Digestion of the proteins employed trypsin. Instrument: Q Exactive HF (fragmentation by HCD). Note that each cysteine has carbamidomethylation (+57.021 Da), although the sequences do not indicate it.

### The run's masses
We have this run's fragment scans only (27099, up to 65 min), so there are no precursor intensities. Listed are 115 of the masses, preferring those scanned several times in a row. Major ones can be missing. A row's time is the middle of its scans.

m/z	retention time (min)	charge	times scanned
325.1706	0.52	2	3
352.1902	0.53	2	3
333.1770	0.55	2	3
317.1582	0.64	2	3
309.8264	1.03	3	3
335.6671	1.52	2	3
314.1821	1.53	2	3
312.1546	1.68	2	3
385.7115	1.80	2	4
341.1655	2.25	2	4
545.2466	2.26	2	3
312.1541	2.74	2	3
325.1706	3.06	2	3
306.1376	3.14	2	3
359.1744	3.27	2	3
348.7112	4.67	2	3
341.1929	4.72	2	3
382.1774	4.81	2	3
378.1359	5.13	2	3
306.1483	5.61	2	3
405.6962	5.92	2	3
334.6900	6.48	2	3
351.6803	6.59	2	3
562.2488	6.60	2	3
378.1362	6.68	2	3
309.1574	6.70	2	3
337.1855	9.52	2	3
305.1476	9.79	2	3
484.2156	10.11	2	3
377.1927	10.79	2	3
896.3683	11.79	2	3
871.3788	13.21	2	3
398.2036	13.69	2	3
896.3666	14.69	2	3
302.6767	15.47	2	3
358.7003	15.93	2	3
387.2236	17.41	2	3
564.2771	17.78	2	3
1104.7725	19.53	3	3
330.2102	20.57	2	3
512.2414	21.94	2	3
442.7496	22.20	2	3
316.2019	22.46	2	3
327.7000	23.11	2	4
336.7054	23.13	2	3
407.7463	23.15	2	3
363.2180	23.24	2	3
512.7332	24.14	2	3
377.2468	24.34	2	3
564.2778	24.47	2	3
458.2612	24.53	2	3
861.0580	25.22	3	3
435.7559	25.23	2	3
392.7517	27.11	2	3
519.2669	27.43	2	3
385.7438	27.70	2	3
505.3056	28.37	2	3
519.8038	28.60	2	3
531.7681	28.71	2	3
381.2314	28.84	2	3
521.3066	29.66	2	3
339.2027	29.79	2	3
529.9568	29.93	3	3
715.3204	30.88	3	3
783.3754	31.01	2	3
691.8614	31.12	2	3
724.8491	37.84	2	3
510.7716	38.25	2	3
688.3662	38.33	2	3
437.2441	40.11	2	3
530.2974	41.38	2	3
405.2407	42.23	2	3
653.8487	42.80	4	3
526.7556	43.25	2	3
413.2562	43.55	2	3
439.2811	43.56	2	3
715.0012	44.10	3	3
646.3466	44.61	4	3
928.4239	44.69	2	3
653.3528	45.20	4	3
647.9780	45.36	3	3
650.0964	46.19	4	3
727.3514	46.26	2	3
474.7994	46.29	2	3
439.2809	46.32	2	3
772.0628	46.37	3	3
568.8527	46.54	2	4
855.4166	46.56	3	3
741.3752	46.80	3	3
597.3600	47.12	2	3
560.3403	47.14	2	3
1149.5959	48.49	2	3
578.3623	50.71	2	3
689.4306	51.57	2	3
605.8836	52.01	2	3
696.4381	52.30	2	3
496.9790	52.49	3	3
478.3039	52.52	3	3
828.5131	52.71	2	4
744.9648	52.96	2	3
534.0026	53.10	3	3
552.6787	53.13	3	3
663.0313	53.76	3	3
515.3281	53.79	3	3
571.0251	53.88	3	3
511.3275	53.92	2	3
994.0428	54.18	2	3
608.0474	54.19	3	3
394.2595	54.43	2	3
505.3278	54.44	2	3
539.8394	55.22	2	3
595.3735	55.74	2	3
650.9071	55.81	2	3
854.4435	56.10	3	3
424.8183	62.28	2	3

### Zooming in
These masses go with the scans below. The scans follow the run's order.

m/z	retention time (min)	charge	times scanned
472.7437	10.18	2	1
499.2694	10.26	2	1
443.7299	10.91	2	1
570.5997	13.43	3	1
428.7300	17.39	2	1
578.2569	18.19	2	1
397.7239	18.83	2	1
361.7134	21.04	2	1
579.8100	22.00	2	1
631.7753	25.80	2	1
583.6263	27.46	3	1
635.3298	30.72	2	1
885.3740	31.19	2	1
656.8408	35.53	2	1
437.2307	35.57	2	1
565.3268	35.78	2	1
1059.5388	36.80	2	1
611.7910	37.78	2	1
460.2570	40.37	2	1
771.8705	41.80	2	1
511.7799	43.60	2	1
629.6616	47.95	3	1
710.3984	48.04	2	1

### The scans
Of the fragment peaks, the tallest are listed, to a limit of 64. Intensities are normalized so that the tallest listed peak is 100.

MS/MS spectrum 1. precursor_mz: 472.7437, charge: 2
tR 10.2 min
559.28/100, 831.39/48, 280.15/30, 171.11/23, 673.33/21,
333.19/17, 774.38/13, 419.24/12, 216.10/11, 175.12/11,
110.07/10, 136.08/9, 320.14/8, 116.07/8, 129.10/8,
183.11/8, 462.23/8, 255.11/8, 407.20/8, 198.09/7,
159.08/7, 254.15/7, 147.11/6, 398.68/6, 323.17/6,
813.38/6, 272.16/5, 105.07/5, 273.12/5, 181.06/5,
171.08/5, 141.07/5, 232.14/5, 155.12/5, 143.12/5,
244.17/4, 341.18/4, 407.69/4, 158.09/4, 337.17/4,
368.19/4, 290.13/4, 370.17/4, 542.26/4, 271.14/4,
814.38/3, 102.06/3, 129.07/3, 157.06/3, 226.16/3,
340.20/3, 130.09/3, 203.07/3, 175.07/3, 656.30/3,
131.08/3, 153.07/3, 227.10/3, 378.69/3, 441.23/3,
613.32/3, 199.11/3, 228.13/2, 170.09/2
Top candidate: IGTNPETGR
ID confidence: firm
Other candidates: -
Identified fragments: 102.06 (imm. E) | 131.08 (internal GT-CO) | 141.07 (internal GT-H2O) | 143.12 (a2) | 158.09 (y1-NH3) | 159.08 (internal GT) | 171.11 (b2) | 175.12 (y1) | 198.09 (internal TN-H2O) | 199.11 (internal PE-CO) | 216.10 (internal TN) | 227.10 (internal PE) | 232.14 (y2) | 244.17 (a3) | 254.15 (b3-H2O) | 255.11 (internal GTN-H2O) | 271.14 (y5-H2O++) | 272.16 (b3) | 273.12 (internal GTN) | 280.15 (y5++) | 333.19 (y3) | 337.17 (y6++) | 368.19 (b4-H2O) | 370.17 (internal GTNP) | 378.69 (y7-H2O++) | 407.20 (y8-H2O++) | 407.69 (y8-NH3++) | 462.23 (y4) | 542.26 (y5-NH3) | 559.28 (y5) | 656.30 (y6-NH3) | 673.33 (y6) | 774.38 (y7) | 813.38 (y8-H2O) | 814.38 (y8-NH3) | 831.39 (y8)

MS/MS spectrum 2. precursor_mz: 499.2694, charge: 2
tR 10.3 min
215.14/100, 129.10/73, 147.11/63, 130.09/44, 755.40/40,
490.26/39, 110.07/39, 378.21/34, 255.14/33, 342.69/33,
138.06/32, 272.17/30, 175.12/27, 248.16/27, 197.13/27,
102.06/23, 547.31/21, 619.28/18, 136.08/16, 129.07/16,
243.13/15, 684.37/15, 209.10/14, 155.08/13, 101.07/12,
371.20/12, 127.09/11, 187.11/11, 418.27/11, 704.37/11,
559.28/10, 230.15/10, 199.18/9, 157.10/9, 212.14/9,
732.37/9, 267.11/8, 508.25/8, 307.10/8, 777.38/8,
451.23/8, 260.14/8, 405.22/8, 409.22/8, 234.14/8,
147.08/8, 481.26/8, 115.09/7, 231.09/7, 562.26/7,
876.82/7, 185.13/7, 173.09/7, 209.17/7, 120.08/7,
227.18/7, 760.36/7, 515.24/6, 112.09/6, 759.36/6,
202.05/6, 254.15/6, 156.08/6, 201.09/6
Top candidate: EIAHEGITK
ID confidence: firm
Other candidates: -
Identified fragments: 102.06 (a1) | 110.07 (imm. H) | 129.10 (y1-H2O) | 130.09 (y1-NH3) | 147.11 (y1) | 185.13 (internal IA) | 209.10 (internal AH) | 215.14 (a2) | 230.15 (y2-H2O) | 243.13 (b2) | 248.16 (y2) | 267.11 (internal HE) | 342.69 (y6++) | 378.21 (y7++) | 418.27 (y4) | 451.23 (b4) | 490.26 (parent-H2O++) | 547.31 (y5) | 562.26 (b5-H2O) | 619.28 (b6-H2O) | 684.37 (y6) | 732.37 (b7-H2O) | 755.40 (y7)

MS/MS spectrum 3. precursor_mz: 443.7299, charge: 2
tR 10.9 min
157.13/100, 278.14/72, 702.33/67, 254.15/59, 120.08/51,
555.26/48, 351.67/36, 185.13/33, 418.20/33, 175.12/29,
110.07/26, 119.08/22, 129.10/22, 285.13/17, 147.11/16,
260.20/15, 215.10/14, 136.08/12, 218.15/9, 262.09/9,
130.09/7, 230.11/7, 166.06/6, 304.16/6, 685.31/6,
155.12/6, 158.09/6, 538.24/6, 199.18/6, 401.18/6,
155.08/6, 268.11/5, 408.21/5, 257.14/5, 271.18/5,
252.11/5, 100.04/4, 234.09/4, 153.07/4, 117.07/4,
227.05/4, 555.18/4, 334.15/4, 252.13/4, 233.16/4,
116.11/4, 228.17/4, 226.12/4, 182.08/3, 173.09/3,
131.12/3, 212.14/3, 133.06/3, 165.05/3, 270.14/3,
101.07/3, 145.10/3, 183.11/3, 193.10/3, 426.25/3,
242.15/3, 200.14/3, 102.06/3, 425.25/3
Top candidate: AIFHNER
ID confidence: firm
Other candidates: -
Identified fragments: 102.06 (imm. E) | 110.07 (imm. H) | 120.08 (imm. F) | 157.13 (a2) | 158.09 (y1-NH3) | 175.12 (y1) | 185.13 (b2) | 252.11 (internal HN) | 257.14 (internal FH-CO) | 278.14 (y4++) | 285.13 (internal FH) | 304.16 (y2) | 351.67 (y5++) | 401.18 (y3-NH3) | 408.21 (y6++) | 418.20 (y3) | 538.24 (y4-NH3) | 555.26 (y4) | 702.33 (y5)

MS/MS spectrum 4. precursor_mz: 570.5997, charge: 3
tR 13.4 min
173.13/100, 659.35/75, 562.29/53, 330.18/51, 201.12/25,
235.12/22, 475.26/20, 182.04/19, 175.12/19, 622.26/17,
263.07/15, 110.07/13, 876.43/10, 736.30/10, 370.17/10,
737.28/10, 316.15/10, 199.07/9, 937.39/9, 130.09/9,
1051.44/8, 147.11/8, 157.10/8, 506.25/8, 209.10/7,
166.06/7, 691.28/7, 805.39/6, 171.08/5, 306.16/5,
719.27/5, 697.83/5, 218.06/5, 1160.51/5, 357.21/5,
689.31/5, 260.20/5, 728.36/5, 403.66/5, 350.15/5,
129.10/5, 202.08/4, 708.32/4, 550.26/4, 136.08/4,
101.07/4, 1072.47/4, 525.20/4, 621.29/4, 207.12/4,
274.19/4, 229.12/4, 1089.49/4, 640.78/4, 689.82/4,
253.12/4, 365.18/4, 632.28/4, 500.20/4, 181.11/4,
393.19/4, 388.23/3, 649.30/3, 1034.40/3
Top candidate: SLDPHASNDNPSSNVR
ID confidence: firm
Other candidates: -
Identified fragments: 110.07 (imm. H) | 173.13 (a2) | 175.12 (y1) | 181.11 (internal HA-CO) | 201.12 (b2) | 202.08 (internal SN) | 207.12 (internal PH-CO) | 209.10 (internal HA) | 229.12 (internal LD) | 235.12 (internal PH) | 274.19 (y2) | 306.16 (internal PHA) | 316.15 (b3) | 330.18 (y6++) | 350.15 (internal DPH) | 388.23 (y3) | 393.19 (internal PHAS) | 475.26 (y4) | 550.26 (b5) | 562.29 (y5) | 621.29 (b6) | 622.26 (internal PHASND) | 640.78 (y12-NH3++) | 649.30 (y12++) | 659.35 (y6) | 689.31 (y13-NH3++) | 697.83 (y13++) | 708.32 (b7) | 937.39 (b9) | 1034.40 (b10-NH3) | 1051.44 (b10) | 1072.47 (y10-NH3) | 1089.49 (y10) | 1160.51 (y11)

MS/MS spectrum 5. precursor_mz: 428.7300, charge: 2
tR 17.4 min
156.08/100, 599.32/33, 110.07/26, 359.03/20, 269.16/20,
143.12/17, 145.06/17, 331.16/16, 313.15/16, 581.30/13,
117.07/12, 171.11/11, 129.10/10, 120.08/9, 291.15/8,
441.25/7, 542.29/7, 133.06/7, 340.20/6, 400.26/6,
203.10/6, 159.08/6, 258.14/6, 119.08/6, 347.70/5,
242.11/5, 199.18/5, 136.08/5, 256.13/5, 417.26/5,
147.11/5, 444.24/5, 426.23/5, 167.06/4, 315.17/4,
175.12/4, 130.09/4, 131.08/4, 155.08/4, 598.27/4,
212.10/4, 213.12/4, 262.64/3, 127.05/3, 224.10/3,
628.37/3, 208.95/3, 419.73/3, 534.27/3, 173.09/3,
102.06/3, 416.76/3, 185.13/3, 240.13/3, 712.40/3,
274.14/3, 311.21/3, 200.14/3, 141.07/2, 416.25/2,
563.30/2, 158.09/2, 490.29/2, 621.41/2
Top candidate: SGLGTTAIH
ID confidence: firm
Other candidates: -
Identified fragments: 110.07 (imm. H) | 117.07 (a2) | 127.05 (b2-H2O) | 131.08 (internal GT-CO) | 141.07 (internal GT-H2O) | 143.12 (internal GL-CO) | 145.06 (b2) | 155.08 (internal TA-H2O) | 156.08 (y1) | 159.08 (internal GT) | 171.11 (internal GL) | 173.09 (internal TA) | 185.13 (internal AI) | 203.10 (internal TT) | 240.13 (b3-H2O) | 256.13 (internal TTA-H2O) | 258.14 (b3) | 262.64 (y5-H2O++) | 269.16 (y2) | 274.14 (internal TTA) | 291.15 (y6-H2O++) | 315.17 (b4) | 331.16 (internal GTTA) | 340.20 (y3) | 347.70 (y7-H2O++) | 419.73 (parent-H2O++) | 441.25 (y4) | 542.29 (y5) | 581.30 (y6-H2O) | 599.32 (y6) | 712.40 (y7)

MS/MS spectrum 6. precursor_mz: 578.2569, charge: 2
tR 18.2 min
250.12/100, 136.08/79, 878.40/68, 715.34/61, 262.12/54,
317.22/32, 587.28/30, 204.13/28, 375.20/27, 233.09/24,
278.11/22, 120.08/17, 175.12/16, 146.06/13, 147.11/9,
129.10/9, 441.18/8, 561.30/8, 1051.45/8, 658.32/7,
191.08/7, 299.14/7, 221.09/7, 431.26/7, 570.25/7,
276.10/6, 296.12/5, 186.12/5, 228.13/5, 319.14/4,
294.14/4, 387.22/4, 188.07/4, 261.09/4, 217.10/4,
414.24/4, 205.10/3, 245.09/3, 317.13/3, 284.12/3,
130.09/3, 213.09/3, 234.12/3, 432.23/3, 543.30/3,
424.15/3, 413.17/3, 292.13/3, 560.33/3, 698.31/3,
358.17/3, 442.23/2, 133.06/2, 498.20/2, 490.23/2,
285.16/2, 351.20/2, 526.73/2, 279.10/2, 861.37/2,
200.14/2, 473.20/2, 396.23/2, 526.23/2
Top candidate: NYYGAPDAER
ID confidence: firm
Other candidates: -
Identified fragments: 136.08 (imm. Y) | 175.12 (y1) | 213.09 (internal PD) | 221.09 (internal YG) | 250.12 (a2) | 261.09 (b2-NH3) | 278.11 (b2) | 284.12 (internal APD) | 292.13 (internal YGA) | 294.14 (y5++) | 358.17 (y7++) | 375.20 (y3) | 413.17 (internal PDAE) | 424.15 (b3-NH3) | 441.18 (b3) | 473.20 (y4-NH3) | 490.23 (y4) | 498.20 (b4) | 570.25 (y5-NH3) | 587.28 (y5) | 658.32 (y6) | 698.31 (y7-NH3) | 715.34 (y7) | 861.37 (y8-NH3) | 878.40 (y8)

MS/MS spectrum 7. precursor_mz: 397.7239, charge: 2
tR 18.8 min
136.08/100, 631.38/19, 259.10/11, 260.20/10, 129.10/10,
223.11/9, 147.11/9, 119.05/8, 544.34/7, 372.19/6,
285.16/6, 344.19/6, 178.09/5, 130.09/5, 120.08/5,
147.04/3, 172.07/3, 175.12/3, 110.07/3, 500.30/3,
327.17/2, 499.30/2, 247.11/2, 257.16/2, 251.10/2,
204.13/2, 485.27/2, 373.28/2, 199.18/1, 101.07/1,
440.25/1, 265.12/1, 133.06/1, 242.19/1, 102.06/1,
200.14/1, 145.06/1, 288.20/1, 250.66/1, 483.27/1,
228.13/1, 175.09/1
Top candidate: YSGNILK
ID confidence: firm
Other candidates: -
Identified fragments: 129.10 (y1-H2O) | 130.09 (y1-NH3) | 136.08 (imm. Y) | 145.06 (internal SG) | 147.11 (y1) | 172.07 (internal GN) | 200.14 (internal NI-CO) | 223.11 (a2) | 228.13 (internal NI) | 242.19 (y2-H2O) | 251.10 (b2) | 259.10 (internal SGN) | 260.20 (y2) | 285.16 (internal GNI) | 372.19 (internal SGNI) | 373.28 (y3) | 544.34 (y5) | 631.38 (y6)

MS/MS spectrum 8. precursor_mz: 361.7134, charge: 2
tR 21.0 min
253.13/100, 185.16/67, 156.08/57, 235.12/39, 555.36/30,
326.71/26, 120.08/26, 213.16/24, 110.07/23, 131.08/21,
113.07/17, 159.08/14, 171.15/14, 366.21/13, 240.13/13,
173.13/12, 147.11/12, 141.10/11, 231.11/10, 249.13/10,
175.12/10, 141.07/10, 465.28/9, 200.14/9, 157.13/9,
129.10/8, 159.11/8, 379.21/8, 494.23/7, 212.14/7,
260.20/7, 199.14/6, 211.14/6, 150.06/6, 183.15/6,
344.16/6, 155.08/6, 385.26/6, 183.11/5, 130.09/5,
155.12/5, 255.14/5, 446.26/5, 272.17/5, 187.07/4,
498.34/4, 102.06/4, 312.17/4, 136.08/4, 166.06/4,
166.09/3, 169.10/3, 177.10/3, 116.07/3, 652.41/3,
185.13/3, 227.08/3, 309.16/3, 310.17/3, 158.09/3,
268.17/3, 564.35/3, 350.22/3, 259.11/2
Top candidate: GTVVLPH
ID confidence: firm
Other candidates: -
Identified fragments: 110.07 (imm. H) | 131.08 (a2) | 141.07 (b2-H2O) | 156.08 (y1) | 159.08 (b2) | 235.12 (y2-H2O) | 240.13 (b3-H2O) | 253.13 (y2) | 366.21 (y3) | 465.28 (y4) | 564.35 (y5)

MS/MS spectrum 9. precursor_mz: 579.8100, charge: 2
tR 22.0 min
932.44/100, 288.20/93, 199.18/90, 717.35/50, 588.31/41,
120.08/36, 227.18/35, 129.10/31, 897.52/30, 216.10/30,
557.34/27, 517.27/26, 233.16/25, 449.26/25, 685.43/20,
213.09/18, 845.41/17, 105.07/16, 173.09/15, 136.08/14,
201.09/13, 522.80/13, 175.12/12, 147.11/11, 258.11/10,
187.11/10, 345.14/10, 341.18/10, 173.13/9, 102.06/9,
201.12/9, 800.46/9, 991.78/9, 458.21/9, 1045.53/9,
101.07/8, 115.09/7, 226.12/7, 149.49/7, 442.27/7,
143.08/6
Top candidate: LLSQEAGGDLR
ID confidence: firm
Other candidates: -
Identified fragments: 101.07 (imm. Q) | 102.06 (imm. E) | 173.09 (internal EA-CO) | 173.13 (internal LS-CO) | 175.12 (y1) | 199.18 (a2) | 201.09 (internal EA) | 201.12 (internal LS) | 216.10 (internal SQ) | 227.18 (b2) | 258.11 (internal QE) | 288.20 (y2) | 345.14 (internal SQE) | 442.27 (b4) | 458.21 (y9-NH3++) | 517.27 (y5) | 588.31 (y6) | 717.35 (y7) | 845.41 (y8) | 932.44 (y9) | 1045.53 (y10)

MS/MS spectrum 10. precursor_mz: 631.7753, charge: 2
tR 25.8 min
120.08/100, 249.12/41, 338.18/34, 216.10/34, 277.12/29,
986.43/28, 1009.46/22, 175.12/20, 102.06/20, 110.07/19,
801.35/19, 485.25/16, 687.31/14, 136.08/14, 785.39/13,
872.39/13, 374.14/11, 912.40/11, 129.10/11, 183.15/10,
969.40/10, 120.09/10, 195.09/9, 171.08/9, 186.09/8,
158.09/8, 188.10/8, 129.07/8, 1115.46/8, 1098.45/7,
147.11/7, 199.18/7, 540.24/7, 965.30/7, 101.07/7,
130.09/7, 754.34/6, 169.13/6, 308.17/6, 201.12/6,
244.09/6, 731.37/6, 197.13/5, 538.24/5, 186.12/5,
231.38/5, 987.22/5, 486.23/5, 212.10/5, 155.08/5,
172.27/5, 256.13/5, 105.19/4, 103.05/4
Top candidate: FENANSDFYR
ID confidence: firm
Other candidates: -
Identified fragments: 102.06 (imm. E) | 120.08 (imm. F) | 136.08 (imm. Y) | 158.09 (y1-NH3) | 175.12 (y1) | 216.10 (internal EN-CO) | 244.09 (internal EN) | 249.12 (a2) | 277.12 (b2) | 338.18 (y2) | 485.25 (y3) | 687.31 (y5) | 801.35 (y6) | 872.39 (y7) | 969.40 (y8-NH3) | 986.43 (y8) | 1098.45 (y9-NH3) | 1115.46 (y9)

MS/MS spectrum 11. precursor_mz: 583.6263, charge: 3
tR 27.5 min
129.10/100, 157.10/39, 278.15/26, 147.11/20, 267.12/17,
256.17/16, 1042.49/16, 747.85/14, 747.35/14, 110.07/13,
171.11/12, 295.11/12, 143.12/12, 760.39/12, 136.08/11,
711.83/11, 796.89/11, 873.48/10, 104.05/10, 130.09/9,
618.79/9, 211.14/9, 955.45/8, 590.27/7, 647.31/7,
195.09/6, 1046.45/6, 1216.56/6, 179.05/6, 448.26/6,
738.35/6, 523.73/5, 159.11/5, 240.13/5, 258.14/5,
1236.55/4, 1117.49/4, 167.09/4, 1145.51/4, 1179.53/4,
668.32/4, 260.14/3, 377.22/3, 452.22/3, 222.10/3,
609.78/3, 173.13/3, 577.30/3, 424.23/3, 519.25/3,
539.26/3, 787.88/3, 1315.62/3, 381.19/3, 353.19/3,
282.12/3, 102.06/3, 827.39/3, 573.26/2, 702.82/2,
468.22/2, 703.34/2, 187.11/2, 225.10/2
Top candidate: GVVASVGHSGASYEAVMK
ID confidence: firm
Other candidates: -
Identified fragments: 102.06 (imm. E) | 104.05 (imm. M) | 110.07 (imm. H) | 129.10 (a2) | 130.09 (y1-NH3) | 136.08 (imm. Y) | 143.12 (internal VA-CO) | 147.11 (y1) | 157.10 (b2) | 159.11 (internal SV-CO) | 167.09 (internal GH-CO) | 171.11 (internal VA) | 187.11 (internal SV) | 195.09 (internal GH) | 225.10 (internal HS) | 240.13 (internal VAS-H2O) | 256.17 (b3) | 258.14 (internal VAS) | 260.14 (y2-H2O) | 278.15 (y2) | 282.12 (internal GHS) | 377.22 (y3) | 381.19 (internal SVGH) | 448.26 (y4) | 577.30 (y5) | 590.27 (y11++) | 609.78 (y12-H2O++) | 618.79 (y12++) | 668.32 (y13++) | 711.83 (y14++) | 738.35 (y15-H2O++) | 747.35 (y15++) | 747.85 (y15++ isotope) | 787.88 (y16-H2O++) | 796.89 (y16++) | 827.39 (y7) | 955.45 (y9) | 1042.49 (y10) | 1179.53 (y11) | 1236.55 (y12)

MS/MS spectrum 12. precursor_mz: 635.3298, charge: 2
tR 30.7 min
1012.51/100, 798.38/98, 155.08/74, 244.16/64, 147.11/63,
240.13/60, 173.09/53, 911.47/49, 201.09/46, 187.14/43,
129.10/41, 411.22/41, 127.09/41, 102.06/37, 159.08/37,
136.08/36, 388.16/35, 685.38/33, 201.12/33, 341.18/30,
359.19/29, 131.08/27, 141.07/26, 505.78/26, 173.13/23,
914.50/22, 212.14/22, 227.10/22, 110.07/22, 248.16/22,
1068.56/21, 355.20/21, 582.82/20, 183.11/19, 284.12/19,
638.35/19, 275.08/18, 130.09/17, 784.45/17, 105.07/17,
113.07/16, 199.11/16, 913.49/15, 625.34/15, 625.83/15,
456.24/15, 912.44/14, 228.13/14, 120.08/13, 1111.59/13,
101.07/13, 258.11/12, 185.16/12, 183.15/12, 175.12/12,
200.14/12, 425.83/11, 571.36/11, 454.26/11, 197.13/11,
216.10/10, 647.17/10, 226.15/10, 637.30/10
Top candidate: GTVTICNIYTK
ID confidence: firm
Other candidates: -
Identified fragments: 129.10 (y1-H2O) | 130.09 (y1-NH3) | 131.08 (a2) | 136.08 (imm. Y) | 141.07 (b2-H2O) | 147.11 (y1) | 159.08 (b2) | 240.13 (b3-H2O) | 248.16 (y2) | 341.18 (b4-H2O) | 359.19 (b4) | 388.16 (internal ICN) | 411.22 (y3) | 454.26 (b5-H2O) | 456.24 (y7++) | 638.35 (y5) | 798.38 (y6) | 911.47 (y7) | 1012.51 (y8) | 1111.59 (y9)

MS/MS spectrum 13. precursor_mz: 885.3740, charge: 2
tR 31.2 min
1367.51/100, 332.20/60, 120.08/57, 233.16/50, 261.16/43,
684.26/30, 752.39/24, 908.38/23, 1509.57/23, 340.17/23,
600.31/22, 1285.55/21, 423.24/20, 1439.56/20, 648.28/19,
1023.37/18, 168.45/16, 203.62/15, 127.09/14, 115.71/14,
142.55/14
Top candidate: FIAAPSCDEMGNMNGR
ID confidence: good
Other candidates: -
Identified fragments: 120.08 (imm. F) | 233.16 (a2) | 261.16 (b2) | 332.20 (b3) | 648.28 (y6) | 684.26 (y12++) | 908.38 (y8) | 1367.51 (y12) | 1509.57 (y14)

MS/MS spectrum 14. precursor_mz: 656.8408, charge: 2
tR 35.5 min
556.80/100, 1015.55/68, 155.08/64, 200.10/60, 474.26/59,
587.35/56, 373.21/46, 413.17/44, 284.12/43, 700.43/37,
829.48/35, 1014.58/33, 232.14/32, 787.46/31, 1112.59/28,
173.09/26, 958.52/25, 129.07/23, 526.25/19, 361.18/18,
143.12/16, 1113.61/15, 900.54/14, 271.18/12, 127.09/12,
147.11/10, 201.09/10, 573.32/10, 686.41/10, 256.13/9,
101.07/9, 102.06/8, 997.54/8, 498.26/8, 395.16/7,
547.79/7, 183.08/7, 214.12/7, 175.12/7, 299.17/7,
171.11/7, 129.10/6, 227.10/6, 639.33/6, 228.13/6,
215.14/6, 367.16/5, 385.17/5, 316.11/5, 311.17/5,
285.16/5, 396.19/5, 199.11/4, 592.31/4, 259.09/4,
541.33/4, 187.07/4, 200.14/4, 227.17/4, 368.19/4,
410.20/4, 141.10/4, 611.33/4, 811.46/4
Top candidate: EAPGEEIILEGR
ID confidence: firm
Other candidates: -
Identified fragments: 102.06 (a1) | 127.09 (internal PG-CO) | 155.08 (internal PG) | 173.09 (a2) | 175.12 (y1) | 183.08 (b2-H2O) | 187.07 (internal GE) | 201.09 (b2) | 227.17 (internal II) | 232.14 (y2) | 259.09 (internal EE) | 284.12 (internal PGE) | 316.11 (internal GEE) | 361.18 (y3) | 413.17 (internal PGEE) | 474.26 (y4) | 526.25 (internal PGEEI) | 547.79 (y10-H2O++) | 556.80 (y10++) | 587.35 (y5) | 639.33 (internal PGEEII) | 700.43 (y6) | 811.46 (y7-H2O) | 829.48 (y7) | 958.52 (y8) | 1015.55 (y9) | 1112.59 (y10)
Further peaks fit a co-eluting peptide: GAAVNLTLVTPEK/2 at m/z 656.88, with 129.07 (b2) | 147.11 (y1) | 200.10 (b3) | 299.17 (b4) | 373.21 (y3) | 573.32 (y5) | 686.41 (y6) | 787.46 (y7) | 900.54 (y8) | 1014.58 (y9)

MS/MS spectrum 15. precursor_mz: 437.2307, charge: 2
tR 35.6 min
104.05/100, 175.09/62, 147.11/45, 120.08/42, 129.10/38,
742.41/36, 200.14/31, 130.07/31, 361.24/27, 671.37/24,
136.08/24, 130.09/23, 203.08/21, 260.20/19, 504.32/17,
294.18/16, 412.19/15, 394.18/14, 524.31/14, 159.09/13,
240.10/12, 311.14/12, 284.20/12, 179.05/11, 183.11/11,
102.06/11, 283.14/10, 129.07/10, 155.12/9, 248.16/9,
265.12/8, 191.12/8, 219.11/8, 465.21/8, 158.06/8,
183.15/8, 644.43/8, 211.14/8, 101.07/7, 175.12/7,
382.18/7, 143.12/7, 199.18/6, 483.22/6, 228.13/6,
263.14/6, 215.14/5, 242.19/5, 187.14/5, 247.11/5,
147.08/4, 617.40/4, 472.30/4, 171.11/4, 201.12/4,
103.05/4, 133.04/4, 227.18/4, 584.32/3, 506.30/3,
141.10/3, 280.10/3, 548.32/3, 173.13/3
Top candidate: MAFYTLK
ID confidence: firm
Other candidates: -
Identified fragments: 104.05 (imm. M) | 120.08 (imm. F) | 129.10 (y1-H2O) | 130.09 (y1-NH3) | 136.08 (imm. Y) | 147.11 (y1) | 175.09 (a2) | 187.14 (internal TL-CO) | 191.12 (internal AF-CO) | 203.08 (b2) | 215.14 (internal TL) | 219.11 (internal AF) | 242.19 (y2-H2O) | 247.11 (internal YT-H2O) | 260.20 (y2) | 265.12 (internal YT) | 283.14 (internal FY-CO) | 311.14 (internal FY) | 361.24 (y3) | 382.18 (internal AFY) | 394.18 (internal FYT-H2O) | 412.19 (internal FYT) | 483.22 (internal AFYT) | 506.30 (y4-H2O) | 524.31 (y4) | 671.37 (y5) | 742.41 (y6)

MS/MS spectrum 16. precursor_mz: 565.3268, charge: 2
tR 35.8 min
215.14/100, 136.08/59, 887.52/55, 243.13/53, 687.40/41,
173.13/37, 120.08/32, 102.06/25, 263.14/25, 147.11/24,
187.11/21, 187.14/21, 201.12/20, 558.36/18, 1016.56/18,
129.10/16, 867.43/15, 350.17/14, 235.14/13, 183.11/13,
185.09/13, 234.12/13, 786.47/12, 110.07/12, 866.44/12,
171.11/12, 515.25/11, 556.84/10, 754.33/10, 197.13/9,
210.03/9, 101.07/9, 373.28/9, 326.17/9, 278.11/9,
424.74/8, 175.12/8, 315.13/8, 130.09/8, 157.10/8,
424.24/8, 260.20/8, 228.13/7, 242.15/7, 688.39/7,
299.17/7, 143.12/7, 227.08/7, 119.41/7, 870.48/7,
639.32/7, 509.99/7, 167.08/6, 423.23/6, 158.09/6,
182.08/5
Top candidate: LETVENALLK
ID confidence: firm
Other candidates: -
Identified fragments: 102.06 (imm. E) | 129.10 (y1-H2O) | 130.09 (y1-NH3) | 147.11 (y1) | 215.14 (a2) | 243.13 (b2) | 260.20 (y2) | 299.17 (internal NAL) | 315.13 (internal ENA) | 326.17 (b3-H2O) | 373.28 (y3) | 558.36 (y5) | 687.40 (y6) | 786.47 (y7) | 870.48 (y8-NH3) | 887.52 (y8) | 1016.56 (y9)

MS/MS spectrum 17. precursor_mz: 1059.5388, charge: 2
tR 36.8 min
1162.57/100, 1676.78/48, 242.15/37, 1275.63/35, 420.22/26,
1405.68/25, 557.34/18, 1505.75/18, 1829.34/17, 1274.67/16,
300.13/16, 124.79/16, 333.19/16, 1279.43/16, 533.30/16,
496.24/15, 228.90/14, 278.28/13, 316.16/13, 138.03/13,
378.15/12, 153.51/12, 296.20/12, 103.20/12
Top candidate: VTLQGNTEIGENSEILSGTR
ID confidence: good
Other candidates: -
Identified fragments: 242.15 (internal LQ) | 296.20 (b3-H2O) | 300.13 (internal QGN) | 316.16 (y3-NH3) | 333.19 (y3) | 420.22 (y4) | 533.30 (y5) | 1162.57 (y11) | 1505.75 (y14)

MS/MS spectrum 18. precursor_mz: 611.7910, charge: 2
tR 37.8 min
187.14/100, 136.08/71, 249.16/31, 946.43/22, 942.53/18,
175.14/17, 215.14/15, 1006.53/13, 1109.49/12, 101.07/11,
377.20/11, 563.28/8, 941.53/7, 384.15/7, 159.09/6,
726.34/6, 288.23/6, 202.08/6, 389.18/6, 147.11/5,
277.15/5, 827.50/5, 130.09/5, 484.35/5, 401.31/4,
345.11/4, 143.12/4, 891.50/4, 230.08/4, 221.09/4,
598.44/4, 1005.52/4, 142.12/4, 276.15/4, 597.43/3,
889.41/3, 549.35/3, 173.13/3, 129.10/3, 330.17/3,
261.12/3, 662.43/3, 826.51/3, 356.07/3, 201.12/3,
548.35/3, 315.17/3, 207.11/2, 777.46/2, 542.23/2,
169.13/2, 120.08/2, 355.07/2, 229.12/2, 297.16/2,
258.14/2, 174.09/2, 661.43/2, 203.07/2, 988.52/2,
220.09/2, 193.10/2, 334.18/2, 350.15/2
Top candidate: IYGYYWTEK
ID confidence: firm
Other candidates: -
Identified fragments: 129.10 (y1-H2O) | 130.09 (y1-NH3) | 136.08 (imm. Y) | 147.11 (y1) | 159.09 (imm. W) | 249.16 (a2) | 258.14 (y2-H2O) | 276.15 (y2) | 277.15 (b2) | 334.18 (b3) | 377.20 (y3) | 384.15 (internal YGY) | 563.28 (y4) | 726.34 (y5) | 889.41 (y6) | 946.43 (y7) | 1109.49 (y8)

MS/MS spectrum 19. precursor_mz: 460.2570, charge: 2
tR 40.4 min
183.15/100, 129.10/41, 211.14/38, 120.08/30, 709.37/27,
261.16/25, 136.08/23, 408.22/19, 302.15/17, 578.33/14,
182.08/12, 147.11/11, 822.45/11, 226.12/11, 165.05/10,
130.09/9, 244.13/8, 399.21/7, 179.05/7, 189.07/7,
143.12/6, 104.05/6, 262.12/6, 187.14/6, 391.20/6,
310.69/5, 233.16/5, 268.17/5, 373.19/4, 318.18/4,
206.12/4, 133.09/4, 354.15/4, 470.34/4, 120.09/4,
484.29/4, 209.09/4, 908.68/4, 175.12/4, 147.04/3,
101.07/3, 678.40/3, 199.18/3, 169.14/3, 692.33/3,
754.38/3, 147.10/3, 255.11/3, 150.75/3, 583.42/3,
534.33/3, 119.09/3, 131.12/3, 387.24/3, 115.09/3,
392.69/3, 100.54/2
Top candidate: PLMGIFNK
ID confidence: firm
Other candidates: -
Identified fragments: 104.05 (imm. M) | 120.08 (imm. F) | 129.10 (y1-H2O) | 130.09 (y1-NH3) | 147.11 (y1) | 183.15 (a2) | 189.07 (internal MG) | 211.14 (b2) | 244.13 (y2-NH3) | 261.16 (y2) | 262.12 (internal FN) | 302.15 (internal LMG) | 318.18 (internal GIF) | 391.20 (y3-NH3) | 399.21 (b4) | 408.22 (y3) | 578.33 (y5) | 709.37 (y6) | 822.45 (y7)

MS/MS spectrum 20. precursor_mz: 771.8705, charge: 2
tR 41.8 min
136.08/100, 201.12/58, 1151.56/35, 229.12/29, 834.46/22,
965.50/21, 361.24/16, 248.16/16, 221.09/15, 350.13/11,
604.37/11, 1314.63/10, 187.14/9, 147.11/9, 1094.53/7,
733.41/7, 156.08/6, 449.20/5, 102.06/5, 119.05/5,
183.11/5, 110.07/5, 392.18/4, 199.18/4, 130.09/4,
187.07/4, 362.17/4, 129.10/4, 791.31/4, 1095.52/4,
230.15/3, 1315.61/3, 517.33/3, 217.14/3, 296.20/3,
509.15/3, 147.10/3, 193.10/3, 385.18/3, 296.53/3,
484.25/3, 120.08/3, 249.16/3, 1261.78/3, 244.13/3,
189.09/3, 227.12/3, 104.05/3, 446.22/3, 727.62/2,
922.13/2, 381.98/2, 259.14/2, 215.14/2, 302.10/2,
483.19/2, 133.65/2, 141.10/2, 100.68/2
Top candidate: DLYGEMTESGVITK
ID confidence: firm
Other candidates: -
Identified fragments: 102.06 (imm. E) | 104.05 (imm. M) | 129.10 (y1-H2O) | 130.09 (y1-NH3) | 136.08 (imm. Y) | 147.11 (y1) | 187.07 (internal GE) | 187.14 (internal IT-CO) | 193.10 (internal YG-CO) | 201.12 (a2) | 215.14 (internal IT) | 221.09 (internal YG) | 229.12 (b2) | 230.15 (y2-H2O) | 244.13 (internal SGV) | 248.16 (y2) | 350.13 (internal YGE) | 361.24 (y3) | 392.18 (b3) | 449.20 (b4) | 517.33 (y5) | 604.37 (y6) | 733.41 (y7) | 834.46 (y8) | 965.50 (y9) | 1094.53 (y10) | 1151.56 (y11) | 1314.63 (y12)

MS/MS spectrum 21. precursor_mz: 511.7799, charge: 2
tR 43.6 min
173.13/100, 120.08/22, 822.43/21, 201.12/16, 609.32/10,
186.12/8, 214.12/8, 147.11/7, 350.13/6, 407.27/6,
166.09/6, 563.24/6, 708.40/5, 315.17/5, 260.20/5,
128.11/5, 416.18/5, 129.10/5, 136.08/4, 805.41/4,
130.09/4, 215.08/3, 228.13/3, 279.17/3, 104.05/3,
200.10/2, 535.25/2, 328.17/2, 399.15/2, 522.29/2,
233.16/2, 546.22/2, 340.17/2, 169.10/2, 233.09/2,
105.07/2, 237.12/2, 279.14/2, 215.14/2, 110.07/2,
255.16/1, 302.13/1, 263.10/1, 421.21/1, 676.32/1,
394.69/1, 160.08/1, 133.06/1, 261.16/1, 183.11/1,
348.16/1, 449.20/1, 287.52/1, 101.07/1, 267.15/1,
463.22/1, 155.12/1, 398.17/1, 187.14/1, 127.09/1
Top candidate: SINVSDFIK
ID confidence: firm
Other candidates: -
Identified fragments: 120.08 (imm. F) | 129.10 (y1-H2O) | 130.09 (y1-NH3) | 147.11 (y1) | 173.13 (a2) | 183.11 (b2-H2O) | 186.12 (internal NV-CO) | 201.12 (b2) | 214.12 (internal NV) | 228.13 (internal IN) | 233.16 (internal FI-CO) | 260.20 (y2) | 261.16 (internal FI) | 263.10 (internal DF) | 302.13 (internal VSD) | 315.17 (b3) | 350.13 (internal SDF) | 407.27 (y3) | 416.18 (internal NVSD) | 449.20 (internal VSDF) | 463.22 (internal SDFI) | 522.29 (y4) | 609.32 (y5) | 708.40 (y6) | 805.41 (y7-NH3) | 822.43 (y7)

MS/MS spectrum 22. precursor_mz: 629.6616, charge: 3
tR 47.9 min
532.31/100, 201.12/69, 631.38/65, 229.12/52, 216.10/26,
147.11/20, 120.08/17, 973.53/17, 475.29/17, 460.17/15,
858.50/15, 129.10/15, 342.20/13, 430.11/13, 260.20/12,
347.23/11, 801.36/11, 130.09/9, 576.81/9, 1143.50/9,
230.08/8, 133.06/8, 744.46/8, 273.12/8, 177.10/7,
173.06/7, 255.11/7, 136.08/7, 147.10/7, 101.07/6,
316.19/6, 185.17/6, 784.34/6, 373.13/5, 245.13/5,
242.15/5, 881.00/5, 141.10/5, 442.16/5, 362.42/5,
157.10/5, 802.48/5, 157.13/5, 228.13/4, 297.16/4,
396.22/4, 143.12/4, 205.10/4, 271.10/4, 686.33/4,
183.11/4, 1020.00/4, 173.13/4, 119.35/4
Top candidate: DLLSQEDIDGGLVGGASLK
ID confidence: firm
Other candidates: -
Identified fragments: 101.07 (imm. Q) | 129.10 (y1-H2O) | 130.09 (y1-NH3) | 147.11 (y1) | 157.10 (internal VG) | 173.06 (internal DG) | 201.12 (a2) | 216.10 (internal SQ) | 228.13 (internal GGL) | 229.12 (b2) | 230.08 (internal DGG) | 260.20 (y2) | 273.12 (internal GGAS) | 316.19 (y7++) | 342.20 (b3) | 347.23 (y3) | 373.13 (internal QED) | 460.17 (internal SQED) | 475.29 (y5) | 532.31 (y6) | 631.38 (y7) | 686.33 (b6) | 744.46 (y8) | 784.34 (b7-NH3) | 801.36 (b7) | 858.50 (y10) | 973.53 (y11)

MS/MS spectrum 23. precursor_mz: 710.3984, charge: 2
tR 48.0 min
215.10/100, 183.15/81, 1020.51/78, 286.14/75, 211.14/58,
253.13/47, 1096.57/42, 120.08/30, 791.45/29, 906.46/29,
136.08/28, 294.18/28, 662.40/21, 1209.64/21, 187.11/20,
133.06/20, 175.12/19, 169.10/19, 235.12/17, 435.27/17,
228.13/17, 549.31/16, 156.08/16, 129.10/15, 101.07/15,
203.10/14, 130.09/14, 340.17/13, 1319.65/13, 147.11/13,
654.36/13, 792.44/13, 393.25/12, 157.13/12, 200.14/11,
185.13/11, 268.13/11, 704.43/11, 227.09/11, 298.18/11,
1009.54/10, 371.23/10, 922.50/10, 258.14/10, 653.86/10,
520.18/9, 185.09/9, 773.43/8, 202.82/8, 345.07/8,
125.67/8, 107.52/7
Top candidate: IPLSSMSPTIVFK
ID confidence: firm
Other candidates: -
Identified fragments: 120.08 (imm. F) | 129.10 (y1-H2O) | 130.09 (y1-NH3) | 147.11 (y1) | 183.15 (a2) | 211.14 (b2) | 294.18 (y2) | 298.18 (internal PLS) | 393.25 (y3) | 653.86 (y12++) | 654.36 (y12++ isotope) | 704.43 (y6) | 922.50 (y8) | 1009.54 (y9) | 1096.57 (y10)
Further peaks fit a co-eluting peptide: VDALNDEINFLR/2 at m/z 709.87, with 175.12 (y1) | 215.10 (b2) | 286.14 (b3) | 435.27 (y3) | 549.31 (y4) | 662.40 (y5) | 1020.51 (y8)

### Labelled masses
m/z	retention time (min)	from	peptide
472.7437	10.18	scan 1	IGTNPETGR
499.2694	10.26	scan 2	EIAHEGITK
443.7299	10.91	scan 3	AIFHNER
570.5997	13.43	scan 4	SLDPHASNDNPSSNVR
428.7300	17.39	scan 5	SGLGTTAIH
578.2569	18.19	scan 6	NYYGAPDAER
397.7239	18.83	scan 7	YSGNILK
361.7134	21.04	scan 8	GTVVLPH
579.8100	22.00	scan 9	LLSQEAGGDLR
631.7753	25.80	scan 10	FENANSDFYR
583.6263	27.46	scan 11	GVVASVGHSGASYEAVMK
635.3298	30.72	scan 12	GTVTICNIYTK
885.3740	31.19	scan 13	FIAAPSCDEMGNMNGR
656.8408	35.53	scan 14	EAPGEEIILEGR
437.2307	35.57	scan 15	MAFYTLK
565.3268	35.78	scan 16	LETVENALLK
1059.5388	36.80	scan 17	VTLQGNTEIGENSEILSGTR
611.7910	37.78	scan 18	IYGYYWTEK
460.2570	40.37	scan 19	PLMGIFNK
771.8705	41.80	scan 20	DLYGEMTESGVITK
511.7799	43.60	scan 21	SINVSDFIK
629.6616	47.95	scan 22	DLLSQEDIDGGLVGGASLK
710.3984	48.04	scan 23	IPLSSMSPTIVFK